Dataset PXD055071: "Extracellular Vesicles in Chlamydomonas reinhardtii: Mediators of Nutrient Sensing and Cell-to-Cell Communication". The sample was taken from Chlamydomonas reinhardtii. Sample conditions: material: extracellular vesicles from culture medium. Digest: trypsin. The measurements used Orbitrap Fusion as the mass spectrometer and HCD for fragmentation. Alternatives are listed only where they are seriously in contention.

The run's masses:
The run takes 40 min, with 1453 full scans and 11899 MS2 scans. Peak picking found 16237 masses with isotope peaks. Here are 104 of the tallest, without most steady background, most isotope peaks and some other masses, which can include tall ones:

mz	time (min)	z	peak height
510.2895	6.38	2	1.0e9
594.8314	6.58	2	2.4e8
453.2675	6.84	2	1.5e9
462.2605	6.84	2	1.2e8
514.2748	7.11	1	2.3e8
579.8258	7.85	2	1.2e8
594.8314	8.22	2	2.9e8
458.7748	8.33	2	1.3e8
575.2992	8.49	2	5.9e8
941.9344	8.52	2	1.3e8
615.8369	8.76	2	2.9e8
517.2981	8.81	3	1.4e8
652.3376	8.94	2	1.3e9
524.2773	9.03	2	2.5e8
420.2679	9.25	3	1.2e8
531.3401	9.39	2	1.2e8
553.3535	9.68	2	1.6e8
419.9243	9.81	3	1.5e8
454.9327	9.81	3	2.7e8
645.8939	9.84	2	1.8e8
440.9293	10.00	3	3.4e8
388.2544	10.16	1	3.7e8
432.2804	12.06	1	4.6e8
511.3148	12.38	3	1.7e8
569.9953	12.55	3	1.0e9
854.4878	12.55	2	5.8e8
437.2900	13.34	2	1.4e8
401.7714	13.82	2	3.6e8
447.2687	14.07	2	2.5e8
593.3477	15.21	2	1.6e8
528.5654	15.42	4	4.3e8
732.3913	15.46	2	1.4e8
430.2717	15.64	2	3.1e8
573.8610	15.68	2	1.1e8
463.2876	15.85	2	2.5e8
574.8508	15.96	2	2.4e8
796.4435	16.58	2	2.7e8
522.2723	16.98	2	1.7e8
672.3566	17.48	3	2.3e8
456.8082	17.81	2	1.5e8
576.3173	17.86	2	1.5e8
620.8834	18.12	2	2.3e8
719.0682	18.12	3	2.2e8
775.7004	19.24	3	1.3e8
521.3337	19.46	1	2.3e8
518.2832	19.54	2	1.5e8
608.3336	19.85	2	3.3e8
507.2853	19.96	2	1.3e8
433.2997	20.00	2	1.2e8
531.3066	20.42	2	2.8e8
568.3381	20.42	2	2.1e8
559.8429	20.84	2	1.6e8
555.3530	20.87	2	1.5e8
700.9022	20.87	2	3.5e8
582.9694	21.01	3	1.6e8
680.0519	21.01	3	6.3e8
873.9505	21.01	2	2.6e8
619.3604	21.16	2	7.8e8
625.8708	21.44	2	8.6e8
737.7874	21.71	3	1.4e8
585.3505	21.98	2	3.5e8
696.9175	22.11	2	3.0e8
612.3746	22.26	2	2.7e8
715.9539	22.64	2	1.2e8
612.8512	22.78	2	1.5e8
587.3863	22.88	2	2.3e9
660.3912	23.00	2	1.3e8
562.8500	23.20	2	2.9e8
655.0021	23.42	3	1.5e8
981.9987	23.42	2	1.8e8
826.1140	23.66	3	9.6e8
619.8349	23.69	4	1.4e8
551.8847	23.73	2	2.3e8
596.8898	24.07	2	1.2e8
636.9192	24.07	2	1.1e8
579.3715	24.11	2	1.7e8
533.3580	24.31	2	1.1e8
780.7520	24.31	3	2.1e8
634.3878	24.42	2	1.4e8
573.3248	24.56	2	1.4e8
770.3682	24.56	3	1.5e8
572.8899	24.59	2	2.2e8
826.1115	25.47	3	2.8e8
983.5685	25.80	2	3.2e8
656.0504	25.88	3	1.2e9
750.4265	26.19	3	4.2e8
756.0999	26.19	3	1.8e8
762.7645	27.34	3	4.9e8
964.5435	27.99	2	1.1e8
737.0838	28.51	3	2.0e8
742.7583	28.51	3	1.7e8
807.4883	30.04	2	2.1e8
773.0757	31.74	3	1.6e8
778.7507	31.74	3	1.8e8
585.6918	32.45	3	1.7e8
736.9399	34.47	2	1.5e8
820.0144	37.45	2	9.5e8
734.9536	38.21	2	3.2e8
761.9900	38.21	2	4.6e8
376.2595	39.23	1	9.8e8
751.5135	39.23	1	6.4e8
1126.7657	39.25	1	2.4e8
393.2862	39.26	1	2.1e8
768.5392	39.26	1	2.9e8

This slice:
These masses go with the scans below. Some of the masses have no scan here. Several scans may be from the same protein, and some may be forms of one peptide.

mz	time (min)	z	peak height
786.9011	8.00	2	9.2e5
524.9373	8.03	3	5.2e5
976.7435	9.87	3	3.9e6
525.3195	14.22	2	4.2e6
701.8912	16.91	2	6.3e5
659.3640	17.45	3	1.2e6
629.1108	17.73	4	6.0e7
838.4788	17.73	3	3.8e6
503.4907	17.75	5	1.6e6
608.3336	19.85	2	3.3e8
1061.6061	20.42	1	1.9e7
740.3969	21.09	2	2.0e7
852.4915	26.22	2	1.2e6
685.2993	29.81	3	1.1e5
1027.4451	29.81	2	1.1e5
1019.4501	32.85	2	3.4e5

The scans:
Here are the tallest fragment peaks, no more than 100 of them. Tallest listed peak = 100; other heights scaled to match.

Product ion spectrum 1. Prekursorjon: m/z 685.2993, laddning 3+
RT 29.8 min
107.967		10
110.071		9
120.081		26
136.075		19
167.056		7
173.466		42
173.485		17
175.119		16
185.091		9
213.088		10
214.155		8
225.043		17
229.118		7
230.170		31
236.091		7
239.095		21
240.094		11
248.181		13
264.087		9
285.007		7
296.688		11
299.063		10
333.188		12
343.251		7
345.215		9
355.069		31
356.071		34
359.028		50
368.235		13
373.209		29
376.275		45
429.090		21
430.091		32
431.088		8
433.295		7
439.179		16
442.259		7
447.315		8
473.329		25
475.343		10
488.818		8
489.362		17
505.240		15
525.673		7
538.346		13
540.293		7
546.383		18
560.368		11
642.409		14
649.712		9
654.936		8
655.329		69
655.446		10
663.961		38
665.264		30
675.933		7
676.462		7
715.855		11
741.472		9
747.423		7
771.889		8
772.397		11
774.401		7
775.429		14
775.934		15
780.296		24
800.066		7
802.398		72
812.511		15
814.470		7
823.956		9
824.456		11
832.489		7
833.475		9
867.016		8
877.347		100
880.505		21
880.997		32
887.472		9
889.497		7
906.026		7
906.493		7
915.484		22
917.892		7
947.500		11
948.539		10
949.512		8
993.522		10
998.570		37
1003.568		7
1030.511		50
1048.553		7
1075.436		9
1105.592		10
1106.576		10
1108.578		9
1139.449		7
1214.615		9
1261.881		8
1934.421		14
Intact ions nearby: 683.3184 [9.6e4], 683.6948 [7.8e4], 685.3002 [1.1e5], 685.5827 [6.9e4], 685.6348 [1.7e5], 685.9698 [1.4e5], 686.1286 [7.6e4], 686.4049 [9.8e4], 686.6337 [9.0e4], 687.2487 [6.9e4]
Proposed peptide: (tmt)-FYDFLDM(ox)PDC(cam)GDASR
Confidence: very strong, 99%
Source protein: Pherophorin domain-containing protein (CHLRE_09g389050v5, A0A2K3DDN3)
Matched peaks: 120.081: Imm-F, 136.075: Imm-Y, 175.119: y1, 230.170: intact tag, 333.188: y3, 439.179: y8^2+, 505.240: y5, 655.329: b3, 665.264: y6, 774.401: a4, 780.296: y7, 802.398: b4, 877.347: y8, 915.484: b5, 1030.511: b6

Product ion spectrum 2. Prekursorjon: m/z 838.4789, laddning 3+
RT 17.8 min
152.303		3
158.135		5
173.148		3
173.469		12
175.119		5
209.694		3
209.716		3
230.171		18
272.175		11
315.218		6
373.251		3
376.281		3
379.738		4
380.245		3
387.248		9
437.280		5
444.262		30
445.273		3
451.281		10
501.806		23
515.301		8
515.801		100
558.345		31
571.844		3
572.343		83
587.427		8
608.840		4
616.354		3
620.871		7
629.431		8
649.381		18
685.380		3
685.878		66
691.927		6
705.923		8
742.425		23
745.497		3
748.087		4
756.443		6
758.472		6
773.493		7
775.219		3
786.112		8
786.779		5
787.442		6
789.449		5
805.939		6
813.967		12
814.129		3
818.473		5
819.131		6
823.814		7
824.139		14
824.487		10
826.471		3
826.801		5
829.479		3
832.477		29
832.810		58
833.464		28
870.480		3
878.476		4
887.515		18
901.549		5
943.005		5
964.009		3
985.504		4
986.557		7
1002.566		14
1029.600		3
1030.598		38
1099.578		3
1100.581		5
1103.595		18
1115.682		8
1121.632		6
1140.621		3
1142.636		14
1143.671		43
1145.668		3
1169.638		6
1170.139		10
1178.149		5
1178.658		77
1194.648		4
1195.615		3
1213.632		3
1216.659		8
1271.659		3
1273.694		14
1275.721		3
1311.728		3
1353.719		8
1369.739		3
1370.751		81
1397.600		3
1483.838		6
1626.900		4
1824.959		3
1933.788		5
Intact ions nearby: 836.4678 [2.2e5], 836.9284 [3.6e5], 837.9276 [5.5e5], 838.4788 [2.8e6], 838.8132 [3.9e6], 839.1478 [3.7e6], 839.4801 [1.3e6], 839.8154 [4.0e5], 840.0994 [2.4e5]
Proposed peptide: (tmt)-K(tmt)GEQELPGLTDEEK(tmt)PR
Confidence: very strong, 99%
Source protein: 40S ribosomal protein S6 (CHLRE_09g400650v5, A8J1G8)
Matched peaks: 175.119: y1, 230.171: intact tag, 272.175: y2, 315.218: y3^2+, 379.738: y4^2+, 387.248: b3^2+, 444.262: y5^2+, 451.281: b4^2+, 515.801: b5^2+, 572.343: b6^2+, 587.427: b1, 608.840: y8^2+, 616.354: int(EEK(tmt)), 620.871: b7^2+, 629.431: y3, 649.381: b8^2+, 685.878: y10^2+, 705.923: b9^2+, 742.425: y11^2+, 745.497: a3, 756.443: b10^2+, 758.472: y4, 773.493: b3, 813.967: b11^2+, 832.477: precursor-18^3+, 832.810: precursor-17^3+, 870.480: y5-17, 878.476: b12^2+, 887.515: y5, 901.549: b4, 943.005: b13^2+, 964.009: y15^2+, 985.504: y6-17, 1030.598: b5, 1103.595: y7, 1115.682: a6, 1121.632: b14^2+, 1143.671: b6, 1170.139: b15^2+, 1216.659: y8, 1273.694: y9, 1353.719: y10-17, 1370.751: y10, 1483.838: y11, 1626.900: b11

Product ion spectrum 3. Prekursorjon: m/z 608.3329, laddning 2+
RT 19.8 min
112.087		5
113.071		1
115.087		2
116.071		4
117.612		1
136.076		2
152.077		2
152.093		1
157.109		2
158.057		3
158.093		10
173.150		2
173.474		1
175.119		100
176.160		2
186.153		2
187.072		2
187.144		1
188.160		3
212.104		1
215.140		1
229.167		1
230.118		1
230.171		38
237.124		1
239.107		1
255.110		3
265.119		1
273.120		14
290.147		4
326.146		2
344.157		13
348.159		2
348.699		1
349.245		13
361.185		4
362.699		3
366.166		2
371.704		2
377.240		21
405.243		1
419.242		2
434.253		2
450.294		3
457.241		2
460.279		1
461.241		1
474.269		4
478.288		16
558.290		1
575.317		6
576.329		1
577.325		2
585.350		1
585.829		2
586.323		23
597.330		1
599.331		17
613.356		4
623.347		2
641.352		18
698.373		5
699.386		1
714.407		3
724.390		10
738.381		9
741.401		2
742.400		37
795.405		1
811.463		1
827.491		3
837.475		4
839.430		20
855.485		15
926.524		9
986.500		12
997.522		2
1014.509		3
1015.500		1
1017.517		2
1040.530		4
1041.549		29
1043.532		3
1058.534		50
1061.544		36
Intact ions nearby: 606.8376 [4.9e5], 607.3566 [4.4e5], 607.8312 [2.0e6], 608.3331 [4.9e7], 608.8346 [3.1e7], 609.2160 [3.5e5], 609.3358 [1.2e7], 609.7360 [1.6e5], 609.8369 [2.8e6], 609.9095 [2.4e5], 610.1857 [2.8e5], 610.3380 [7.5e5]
Proposed peptide: (tmt)-FTYTIADR
Confidence: very strong, 99%
Source protein: Uncharacterized protein (CHLRE_08g368850v5, A8J460)
Matched peaks: 112.087: Imm-R-17, 136.076: Imm-Y, 157.109: y1-18, 158.093: y1-17, 175.119: y1, 187.072: int(AD), 187.144: int(TI-28), 215.140: int(TI), 230.171: intact tag, 237.124: int(TY-28), 265.119: int(TY), 273.120: y2-17, 290.147: y2, 344.157: y3-17, 348.159: int(TYT-18), 349.245: a1, 361.185: y3, 366.166: int(TYT), 377.240: b1, 450.294: a2, 457.241: y4-17, 460.279: b2-18, 474.269: y4, 478.288: b2, 558.290: y5-17, 575.317: y5, 599.331: precursor-18^2+, 613.356: a3, 623.347: b3-18, 641.352: b3, 714.407: a4, 724.390: b4-18, 738.381: y6, 742.400: b4, 827.491: a5, 837.475: b5-18, 839.430: y7, 855.485: b5, 926.524: b6, 1041.549: b7

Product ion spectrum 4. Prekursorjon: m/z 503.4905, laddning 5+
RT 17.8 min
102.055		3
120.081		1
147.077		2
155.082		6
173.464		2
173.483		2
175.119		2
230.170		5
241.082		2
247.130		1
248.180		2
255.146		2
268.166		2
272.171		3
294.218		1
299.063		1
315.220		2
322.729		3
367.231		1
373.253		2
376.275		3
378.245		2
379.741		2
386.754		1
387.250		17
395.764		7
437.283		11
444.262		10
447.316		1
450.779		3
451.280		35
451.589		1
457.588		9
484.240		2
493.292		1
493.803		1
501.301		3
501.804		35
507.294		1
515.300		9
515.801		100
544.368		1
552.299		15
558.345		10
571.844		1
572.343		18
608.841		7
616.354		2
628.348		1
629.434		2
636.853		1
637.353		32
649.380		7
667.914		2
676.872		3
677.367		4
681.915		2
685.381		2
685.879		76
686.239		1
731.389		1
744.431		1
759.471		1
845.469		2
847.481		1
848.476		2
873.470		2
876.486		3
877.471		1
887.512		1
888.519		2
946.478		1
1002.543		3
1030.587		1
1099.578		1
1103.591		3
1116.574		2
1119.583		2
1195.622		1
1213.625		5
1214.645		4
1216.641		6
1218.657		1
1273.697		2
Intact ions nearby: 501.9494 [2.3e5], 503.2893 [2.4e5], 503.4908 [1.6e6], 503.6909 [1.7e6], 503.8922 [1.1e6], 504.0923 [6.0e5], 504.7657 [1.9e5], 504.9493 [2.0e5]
Same neutral mass as scan 2, in a different charge state and at about the same time. The peaks in common include that scan's y3^2+, y4^2+, y5, y5^2+, y7, y8^2+, y9 and y10^2+.
Proposed peptide: (tmt)-K(tmt)GEQELPGLTDEEK(tmt)PR
Confidence: very strong, 99%
Source protein: 40S ribosomal protein S6 (CHLRE_09g400650v5, A8J1G8)
Matched peaks: 102.055: Imm-E, 155.082: int(PG), 175.119: y1, 230.170: intact tag, 255.146: y2-17, 268.166: int(LPG), 272.171: y2, 294.218: b1^2+, 315.220: y3^2+, 322.729: b2^2+, 378.245: b3-18^2+, 379.741: y4^2+, 387.250: b3^2+, 444.262: y5^2+, 451.280: b4^2+, 457.588: y10^3+, 484.240: int(PGLTD), 515.801: b5^2+, 552.299: y7^2+, 572.343: b6^2+, 608.841: y8^2+, 616.354: int(EEK(tmt)), 628.348: y9-18^2+, 629.434: y3, 637.353: y9^2+, 649.380: b8^2+, 676.872: y10-18^2+, 677.367: y10-17^2+, 685.879: y10^2+, 887.512: y5, 888.519: y5 M+1, 1002.543: y6, 1030.587: b5, 1103.591: y7, 1273.697: y9

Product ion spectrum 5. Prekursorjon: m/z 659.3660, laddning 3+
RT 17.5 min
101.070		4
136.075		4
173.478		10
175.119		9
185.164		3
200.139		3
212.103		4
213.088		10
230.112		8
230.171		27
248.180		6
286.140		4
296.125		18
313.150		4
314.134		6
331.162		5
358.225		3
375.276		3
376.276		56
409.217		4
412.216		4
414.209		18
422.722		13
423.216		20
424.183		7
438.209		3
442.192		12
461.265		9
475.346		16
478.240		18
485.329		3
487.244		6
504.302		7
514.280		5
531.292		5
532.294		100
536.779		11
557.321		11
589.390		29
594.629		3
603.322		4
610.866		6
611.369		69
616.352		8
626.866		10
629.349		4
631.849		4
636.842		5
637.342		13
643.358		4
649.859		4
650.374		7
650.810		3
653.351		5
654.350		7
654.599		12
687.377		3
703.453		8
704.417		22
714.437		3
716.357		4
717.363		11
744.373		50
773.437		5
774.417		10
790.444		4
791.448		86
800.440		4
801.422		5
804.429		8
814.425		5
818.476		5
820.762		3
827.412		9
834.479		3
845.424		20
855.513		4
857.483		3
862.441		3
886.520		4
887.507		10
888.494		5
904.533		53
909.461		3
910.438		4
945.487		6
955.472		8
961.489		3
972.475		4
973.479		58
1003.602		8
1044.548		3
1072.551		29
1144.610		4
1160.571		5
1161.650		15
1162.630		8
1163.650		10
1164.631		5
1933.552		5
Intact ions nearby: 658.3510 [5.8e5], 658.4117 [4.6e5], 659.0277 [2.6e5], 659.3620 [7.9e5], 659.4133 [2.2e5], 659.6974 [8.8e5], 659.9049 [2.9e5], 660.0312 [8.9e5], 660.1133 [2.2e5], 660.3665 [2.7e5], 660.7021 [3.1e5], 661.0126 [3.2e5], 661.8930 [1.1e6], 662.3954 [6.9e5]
Proposed peptide: (tmt)-SGSAPDTQVISDNVK(tmt)
Confidence: strong, 90%
Source protein: proteasome endopeptidase complex (CHLRE_12g531100v5, A8IVY4)
Matched peaks: 101.070: Imm-Q, 212.103: int(TQ-18), 213.088: int(PD), 230.112: int(TQ), 230.171: intact tag, 296.125: int(PDT-18), 313.150: int(GSAP), 314.134: int(PDT), 376.276: y1, 442.192: int(PDTQ), 475.346: y2, 504.302: a4, 514.280: b4-18, 532.294: b4, 589.390: y3, 629.349: b5, 654.350: int(PDTQVI), 704.417: y4, 744.373: b6, 773.437: y5-18, 774.417: y5-17, 791.448: y5, 827.412: b7-18, 845.424: b7, 886.520: y6-18, 887.507: y6-17, 904.533: y6, 945.487: a8, 955.472: b8-18, 973.479: b8, 1003.602: y7, 1072.551: b9

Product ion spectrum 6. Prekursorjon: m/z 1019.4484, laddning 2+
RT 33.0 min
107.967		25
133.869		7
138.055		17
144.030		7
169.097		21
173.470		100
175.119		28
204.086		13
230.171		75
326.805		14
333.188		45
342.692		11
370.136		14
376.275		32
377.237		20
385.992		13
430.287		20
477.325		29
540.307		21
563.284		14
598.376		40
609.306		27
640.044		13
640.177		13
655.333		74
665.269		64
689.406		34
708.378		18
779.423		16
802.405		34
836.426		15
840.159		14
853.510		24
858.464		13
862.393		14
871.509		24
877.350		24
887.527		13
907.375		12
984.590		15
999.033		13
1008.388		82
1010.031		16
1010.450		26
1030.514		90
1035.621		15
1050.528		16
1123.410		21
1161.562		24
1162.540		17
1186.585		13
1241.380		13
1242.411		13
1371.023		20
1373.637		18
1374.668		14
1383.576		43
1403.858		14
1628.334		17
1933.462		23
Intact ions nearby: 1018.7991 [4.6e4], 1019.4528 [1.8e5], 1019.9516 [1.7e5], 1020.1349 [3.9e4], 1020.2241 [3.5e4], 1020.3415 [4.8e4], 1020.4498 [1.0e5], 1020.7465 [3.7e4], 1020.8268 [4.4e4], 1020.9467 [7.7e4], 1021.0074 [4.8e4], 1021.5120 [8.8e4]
Relative to scan 1, the neutral mass is about 15.99 Da lighter. The peaks in common include that scan's b3, b4, b6, y1, y3, y6 and y8.
Proposed peptide: (tmt)-FYDFLDMPDC(cam)GDASR
Confidence: very strong, 99%
Source protein: Pherophorin domain-containing protein (CHLRE_09g389050v5, A0A2K3DDN3)
Matched peaks: 175.119: y1, 230.171: intact tag, 333.188: y3, 377.237: b1, 540.307: b2, 655.333: b3, 665.269: y6, 802.405: b4, 877.350: y8, 1008.388: y9, 1010.450: precursor-18^2+, 1030.514: b6, 1123.410: y10, 1161.562: b7, 1373.637: b9, 1383.576: y12

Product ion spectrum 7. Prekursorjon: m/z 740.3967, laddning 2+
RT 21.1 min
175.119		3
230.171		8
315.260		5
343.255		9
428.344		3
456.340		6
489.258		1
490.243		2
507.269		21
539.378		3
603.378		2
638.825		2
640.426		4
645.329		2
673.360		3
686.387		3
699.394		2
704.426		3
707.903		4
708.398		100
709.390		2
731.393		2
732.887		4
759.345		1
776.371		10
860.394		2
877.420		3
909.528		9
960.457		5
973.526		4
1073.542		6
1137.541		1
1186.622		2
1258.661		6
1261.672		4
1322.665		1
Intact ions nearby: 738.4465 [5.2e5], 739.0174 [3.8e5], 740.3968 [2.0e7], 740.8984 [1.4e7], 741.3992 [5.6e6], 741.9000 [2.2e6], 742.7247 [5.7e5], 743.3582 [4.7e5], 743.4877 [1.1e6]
Proposed peptide: (tmt)-LLM(ox)TPGDQGFR
Confidence: very strong, 99%
Source protein: 40S ribosomal protein S6 (CHLRE_09g400650v5, A8J1G8)
Matched peaks: 175.119: y1, 230.171: intact tag, 315.260: a1, 343.255: b1, 428.344: a2, 456.340: b2, 489.258: y4-18, 490.243: y4-17, 507.269: y4, 539.378: b3-64, 603.378: b3, 640.426: b4-64, 704.426: b4, 708.398: precursor-64^2+, 731.393: precursor-18^2+, 759.345: y7-17, 776.371: y7, 860.394: y8-17, 877.420: y8, 909.528: b7-64, 960.457: y9-64, 973.526: b7, 1073.542: y10-64, 1137.541: y10

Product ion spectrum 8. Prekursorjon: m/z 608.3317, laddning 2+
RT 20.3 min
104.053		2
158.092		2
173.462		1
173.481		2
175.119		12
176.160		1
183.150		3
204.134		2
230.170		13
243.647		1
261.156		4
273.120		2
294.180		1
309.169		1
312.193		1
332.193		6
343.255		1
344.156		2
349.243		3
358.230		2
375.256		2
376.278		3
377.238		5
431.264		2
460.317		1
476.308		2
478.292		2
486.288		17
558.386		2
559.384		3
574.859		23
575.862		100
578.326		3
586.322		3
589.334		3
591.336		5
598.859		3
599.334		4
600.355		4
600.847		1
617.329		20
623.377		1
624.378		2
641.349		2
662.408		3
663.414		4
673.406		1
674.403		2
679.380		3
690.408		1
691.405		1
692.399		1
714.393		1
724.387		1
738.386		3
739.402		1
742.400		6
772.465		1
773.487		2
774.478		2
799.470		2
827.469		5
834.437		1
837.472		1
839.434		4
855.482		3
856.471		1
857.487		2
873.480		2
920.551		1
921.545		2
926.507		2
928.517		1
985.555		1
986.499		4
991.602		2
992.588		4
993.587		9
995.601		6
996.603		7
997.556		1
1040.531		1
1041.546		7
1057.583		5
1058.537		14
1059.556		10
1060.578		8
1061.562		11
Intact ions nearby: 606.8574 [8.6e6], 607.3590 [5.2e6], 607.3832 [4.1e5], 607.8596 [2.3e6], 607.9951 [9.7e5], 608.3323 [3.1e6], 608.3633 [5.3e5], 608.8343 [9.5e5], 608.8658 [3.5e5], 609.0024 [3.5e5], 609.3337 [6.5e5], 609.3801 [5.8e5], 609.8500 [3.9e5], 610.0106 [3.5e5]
Same precursor as scan 3. The peaks in common include that scan's b3, b4, b5, b6, b7, y1, y6 and y7.
Proposed peptide: (tmt)-FTYTIADR
Confidence: strong, 90%
Source protein: Uncharacterized protein (CHLRE_08g368850v5, A8J460)
Matched peaks: 158.092: y1-17, 175.119: y1, 230.170: intact tag, 273.120: y2-17, 344.156: y3-17, 349.243: a1, 377.238: b1, 478.292: b2, 599.334: precursor-18^2+, 641.349: b3, 724.387: b4-18, 738.386: y6, 742.400: b4, 837.472: b5-18, 839.434: y7, 855.482: b5, 926.507: b6, 1041.546: b7

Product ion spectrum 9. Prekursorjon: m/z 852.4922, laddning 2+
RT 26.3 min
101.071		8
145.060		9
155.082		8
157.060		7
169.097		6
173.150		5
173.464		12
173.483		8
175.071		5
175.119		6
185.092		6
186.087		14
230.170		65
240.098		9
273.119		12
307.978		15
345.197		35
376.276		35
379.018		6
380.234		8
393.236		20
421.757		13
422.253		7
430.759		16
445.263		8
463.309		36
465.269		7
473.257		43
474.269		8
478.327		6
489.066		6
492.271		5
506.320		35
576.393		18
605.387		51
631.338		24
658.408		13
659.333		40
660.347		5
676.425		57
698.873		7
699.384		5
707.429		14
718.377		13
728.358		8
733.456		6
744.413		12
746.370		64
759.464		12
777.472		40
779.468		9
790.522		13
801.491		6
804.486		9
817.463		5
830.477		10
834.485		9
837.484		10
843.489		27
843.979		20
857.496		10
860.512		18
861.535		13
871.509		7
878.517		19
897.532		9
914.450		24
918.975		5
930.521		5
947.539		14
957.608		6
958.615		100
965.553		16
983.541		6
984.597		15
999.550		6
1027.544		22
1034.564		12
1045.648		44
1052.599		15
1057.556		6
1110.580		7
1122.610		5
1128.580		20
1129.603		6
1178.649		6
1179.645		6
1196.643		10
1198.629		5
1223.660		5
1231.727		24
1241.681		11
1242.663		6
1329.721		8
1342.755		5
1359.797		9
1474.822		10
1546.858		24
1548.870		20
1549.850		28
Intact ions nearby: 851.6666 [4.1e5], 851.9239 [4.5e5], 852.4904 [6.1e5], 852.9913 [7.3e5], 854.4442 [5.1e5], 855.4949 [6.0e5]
Proposed peptide: (tmt)-DQWSPALTISK(tmt)
Confidence: very strong, 99%
Source protein: E2 ubiquitin-conjugating enzyme (CHLRE_06g292800v5, A8JFM7)
Matched peaks: 101.071: Imm-Q, 169.097: int(PA), 185.092: int(SP), 230.170: intact tag, 345.197: b1, 376.276: y1, 445.263: a2, 463.309: y2, 473.257: b2, 576.393: y3, 631.338: a3, 659.333: b3, 718.377: a4, 728.358: b4-18, 746.370: b4, 790.522: y5, 843.489: precursor-18^2+, 843.979: precursor-17^2+, 914.450: b6, 958.615: y7, 999.550: a7, 1027.544: b7, 1045.648: y8, 1110.580: b8-18, 1128.580: b8, 1223.660: b9-18, 1231.727: y9, 1241.681: b9, 1342.755: y10-17, 1359.797: y10

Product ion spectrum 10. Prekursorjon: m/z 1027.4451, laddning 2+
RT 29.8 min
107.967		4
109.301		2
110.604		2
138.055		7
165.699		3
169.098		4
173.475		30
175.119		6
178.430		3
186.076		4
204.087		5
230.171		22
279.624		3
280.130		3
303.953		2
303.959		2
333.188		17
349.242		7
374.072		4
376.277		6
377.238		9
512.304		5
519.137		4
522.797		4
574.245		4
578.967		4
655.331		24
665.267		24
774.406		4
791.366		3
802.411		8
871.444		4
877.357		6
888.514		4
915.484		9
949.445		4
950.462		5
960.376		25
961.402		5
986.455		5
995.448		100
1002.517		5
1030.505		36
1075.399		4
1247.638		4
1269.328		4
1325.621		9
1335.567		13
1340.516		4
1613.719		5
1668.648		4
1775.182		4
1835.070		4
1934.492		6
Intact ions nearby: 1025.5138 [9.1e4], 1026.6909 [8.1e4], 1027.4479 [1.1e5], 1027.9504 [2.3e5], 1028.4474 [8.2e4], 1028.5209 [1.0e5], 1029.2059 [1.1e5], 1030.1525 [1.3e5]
The same neutral mass as scan 1, in a different charge state and at about the same time. Recurring here: that scan's b3, b4, b5, b6, y1, y3, y6 and y8.
Proposed peptide: (tmt)-FYDFLDM(ox)PDC(cam)GDASR
Confidence: very strong, 99%
Source protein: Pherophorin domain-containing protein (CHLRE_09g389050v5, A0A2K3DDN3)
Matched peaks: 175.119: y1, 230.171: intact tag, 333.188: y3, 349.242: a1, 377.238: b1, 512.304: a2, 655.331: b3, 665.267: y6, 774.406: a4, 802.411: b4, 877.357: y8, 915.484: b5, 995.448: precursor-64^2+, 1002.517: a6, 1030.505: b6, 1325.621: b9-64, 1335.567: y12-64

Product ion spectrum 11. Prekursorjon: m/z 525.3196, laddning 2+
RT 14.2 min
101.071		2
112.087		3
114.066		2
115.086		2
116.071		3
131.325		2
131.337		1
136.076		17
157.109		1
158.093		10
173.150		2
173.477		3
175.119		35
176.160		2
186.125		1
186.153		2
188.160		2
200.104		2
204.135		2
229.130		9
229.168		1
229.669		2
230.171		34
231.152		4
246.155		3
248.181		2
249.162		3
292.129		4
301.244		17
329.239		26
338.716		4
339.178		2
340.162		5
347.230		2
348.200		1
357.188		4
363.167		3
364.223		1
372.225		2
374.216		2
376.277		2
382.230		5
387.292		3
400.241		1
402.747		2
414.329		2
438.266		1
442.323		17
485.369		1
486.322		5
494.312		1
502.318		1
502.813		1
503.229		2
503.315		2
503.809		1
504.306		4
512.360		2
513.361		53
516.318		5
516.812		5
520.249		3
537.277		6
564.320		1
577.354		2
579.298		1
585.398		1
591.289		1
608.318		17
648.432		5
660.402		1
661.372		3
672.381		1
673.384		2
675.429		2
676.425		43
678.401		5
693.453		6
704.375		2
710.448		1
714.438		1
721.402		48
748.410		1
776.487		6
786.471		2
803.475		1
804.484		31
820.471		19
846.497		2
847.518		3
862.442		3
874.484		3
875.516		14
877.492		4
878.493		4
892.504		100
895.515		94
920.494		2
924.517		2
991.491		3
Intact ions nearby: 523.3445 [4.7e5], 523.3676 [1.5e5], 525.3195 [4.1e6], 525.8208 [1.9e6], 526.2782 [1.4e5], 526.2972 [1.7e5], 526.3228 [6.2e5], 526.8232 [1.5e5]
Proposed peptide: (tmt)-VLAYQAR
Confidence: very strong, 99%
Source protein: Pherophorin domain-containing protein (CHLRE_09g389050v5, A0A2K3DDN3)
Matched peaks: 101.071: Imm-Q, 112.087: Imm-R-17, 136.076: Imm-Y, 157.109: y1-18, 158.093: y1-17, 175.119: y1, 200.104: int(QA), 229.130: y2-17, 230.171: intact tag, 246.155: y2, 292.129: int(YQ), 301.244: a1, 329.239: b1, 357.188: y3-17, 363.167: int(AYQ), 374.216: y3, 414.329: a2, 442.323: b2, 485.369: a3, 513.361: b3, 516.318: precursor-18^2+, 520.249: y4-17, 537.277: y4, 591.289: y5-17, 608.318: y5, 648.432: a4, 676.425: b4, 704.375: y6-17, 721.402: y6, 776.487: a5, 786.471: b5-18, 804.484: b5, 875.516: b6

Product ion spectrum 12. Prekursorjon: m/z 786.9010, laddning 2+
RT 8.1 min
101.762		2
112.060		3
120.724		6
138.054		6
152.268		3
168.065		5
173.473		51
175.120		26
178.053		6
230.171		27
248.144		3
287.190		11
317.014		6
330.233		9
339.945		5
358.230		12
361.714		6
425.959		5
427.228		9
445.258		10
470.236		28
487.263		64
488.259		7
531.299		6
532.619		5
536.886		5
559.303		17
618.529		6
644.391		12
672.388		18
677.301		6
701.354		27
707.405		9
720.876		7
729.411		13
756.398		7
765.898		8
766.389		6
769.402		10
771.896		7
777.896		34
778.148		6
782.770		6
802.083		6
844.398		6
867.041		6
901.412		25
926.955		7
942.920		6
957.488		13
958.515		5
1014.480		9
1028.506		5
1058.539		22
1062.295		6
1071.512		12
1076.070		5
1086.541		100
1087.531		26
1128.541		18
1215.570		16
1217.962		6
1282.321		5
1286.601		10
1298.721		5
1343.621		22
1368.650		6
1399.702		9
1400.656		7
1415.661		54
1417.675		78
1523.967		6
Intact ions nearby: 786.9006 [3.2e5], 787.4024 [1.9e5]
Proposed peptide: (tmt)-GASGGLGGGGGEPGSAR
Confidence: very strong, 99%
Source protein: Uncharacterized protein (CHLRE_13g564500v5, A0A2K3CZ84)
Matched peaks: 175.120: y1, 230.171: intact tag, 287.190: b1, 330.233: a2, 358.230: b2, 445.258: b3, 470.236: y5-17, 487.263: y5, 559.303: b5, 644.391: a6, 672.388: b6, 729.411: b7, 777.896: precursor-18^2+, 844.398: y10, 901.412: y11, 957.488: b11, 1014.480: y12, 1058.539: a12, 1071.512: y13, 1086.541: b12, 1128.541: y14, 1215.570: y15, 1286.601: y16

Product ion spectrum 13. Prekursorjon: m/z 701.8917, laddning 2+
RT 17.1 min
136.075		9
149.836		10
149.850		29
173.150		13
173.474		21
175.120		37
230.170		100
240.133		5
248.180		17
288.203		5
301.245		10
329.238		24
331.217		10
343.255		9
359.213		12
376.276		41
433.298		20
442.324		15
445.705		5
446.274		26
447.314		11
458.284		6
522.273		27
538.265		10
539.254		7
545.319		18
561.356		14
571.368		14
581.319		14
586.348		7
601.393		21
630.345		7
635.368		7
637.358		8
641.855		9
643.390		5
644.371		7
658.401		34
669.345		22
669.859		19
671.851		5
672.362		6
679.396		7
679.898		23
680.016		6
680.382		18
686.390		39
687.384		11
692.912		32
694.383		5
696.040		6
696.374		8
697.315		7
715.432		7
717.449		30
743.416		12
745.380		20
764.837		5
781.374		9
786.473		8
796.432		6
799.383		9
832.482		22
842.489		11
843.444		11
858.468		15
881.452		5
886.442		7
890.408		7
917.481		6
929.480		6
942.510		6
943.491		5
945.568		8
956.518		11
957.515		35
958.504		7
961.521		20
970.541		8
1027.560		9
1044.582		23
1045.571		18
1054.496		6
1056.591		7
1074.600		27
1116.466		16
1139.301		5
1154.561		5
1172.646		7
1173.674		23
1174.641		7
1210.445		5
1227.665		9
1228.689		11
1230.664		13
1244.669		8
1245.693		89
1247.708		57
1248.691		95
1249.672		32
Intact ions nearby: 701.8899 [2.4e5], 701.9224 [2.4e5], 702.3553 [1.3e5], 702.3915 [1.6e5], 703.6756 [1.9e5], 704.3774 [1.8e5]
Proposed peptide: (tmt)-ESVLPSDVTAR
Confidence: very strong, 99%
Source protein: transketolase (CHLRE_02g080200v5, A8IAN1)
Matched peaks: 175.120: y1, 230.170: intact tag, 331.217: a1, 359.213: b1, 446.274: y4, 545.319: b3, 658.401: b4, 745.380: y7, 842.489: b6, 858.468: y8, 957.515: b7, 1027.560: y10-17, 1044.582: y10, 1056.591: b8, 1228.689: b10

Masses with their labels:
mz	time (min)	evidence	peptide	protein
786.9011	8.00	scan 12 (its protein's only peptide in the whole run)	(tmt)-GASGGLGGGGGEPGSAR	Uncharacterized protein (A0A2K3CZ84) (rests on one peptide)
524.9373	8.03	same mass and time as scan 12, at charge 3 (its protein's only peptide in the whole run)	(tmt)-GASGGLGGGGGEPGSAR	Uncharacterized protein (A0A2K3CZ84) (rests on one peptide)
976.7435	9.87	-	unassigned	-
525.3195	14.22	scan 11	(tmt)-VLAYQAR	Pherophorin domain-containing protein (A0A2K3DDN3)
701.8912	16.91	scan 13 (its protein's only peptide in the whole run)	(tmt)-ESVLPSDVTAR	transketolase (A8IAN1) (rests on one peptide)
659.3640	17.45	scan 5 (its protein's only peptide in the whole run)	(tmt)-SGSAPDTQVISDNVK(tmt)	proteasome endopeptidase complex (A8IVY4) (rests on one peptide)
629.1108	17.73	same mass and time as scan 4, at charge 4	(tmt)-K(tmt)GEQELPGLTDEEK(tmt)PR	40S ribosomal protein S6 (A8J1G8)
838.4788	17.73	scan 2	(tmt)-K(tmt)GEQELPGLTDEEK(tmt)PR	40S ribosomal protein S6 (A8J1G8)
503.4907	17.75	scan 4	(tmt)-K(tmt)GEQELPGLTDEEK(tmt)PR	40S ribosomal protein S6 (A8J1G8)
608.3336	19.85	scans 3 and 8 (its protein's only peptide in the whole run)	(tmt)-FTYTIADR	Uncharacterized protein (A8J460) (rests on one peptide)
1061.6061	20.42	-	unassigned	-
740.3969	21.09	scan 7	(tmt)-LLM(ox)TPGDQGFR	40S ribosomal protein S6 (A8J1G8)
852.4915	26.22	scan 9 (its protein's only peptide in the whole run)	(tmt)-DQWSPALTISK(tmt)	E2 ubiquitin-conjugating enzyme (A8JFM7) (rests on one peptide)
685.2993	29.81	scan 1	(tmt)-FYDFLDM(ox)PDC(cam)GDASR	Pherophorin domain-containing protein (A0A2K3DDN3)
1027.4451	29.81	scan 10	(tmt)-FYDFLDM(ox)PDC(cam)GDASR	Pherophorin domain-containing protein (A0A2K3DDN3)
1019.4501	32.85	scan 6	(tmt)-FYDFLDMPDC(cam)GDASR	Pherophorin domain-containing protein (A0A2K3DDN3)

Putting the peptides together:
- Scans 1, 6, 10 and 11: 2 peptides of Pherophorin domain-containing protein (CHLRE_09g389050v5, A0A2K3DDN3). These scans cover residues 508-514 and 1780-1794 of its 2086 residues.
- Scans 2, 4 and 7: 2 peptides of 40S ribosomal protein S6 (CHLRE_09g400650v5, A8J1G8). These scans cover residues 75-85 and 118-133 of its 248 residues.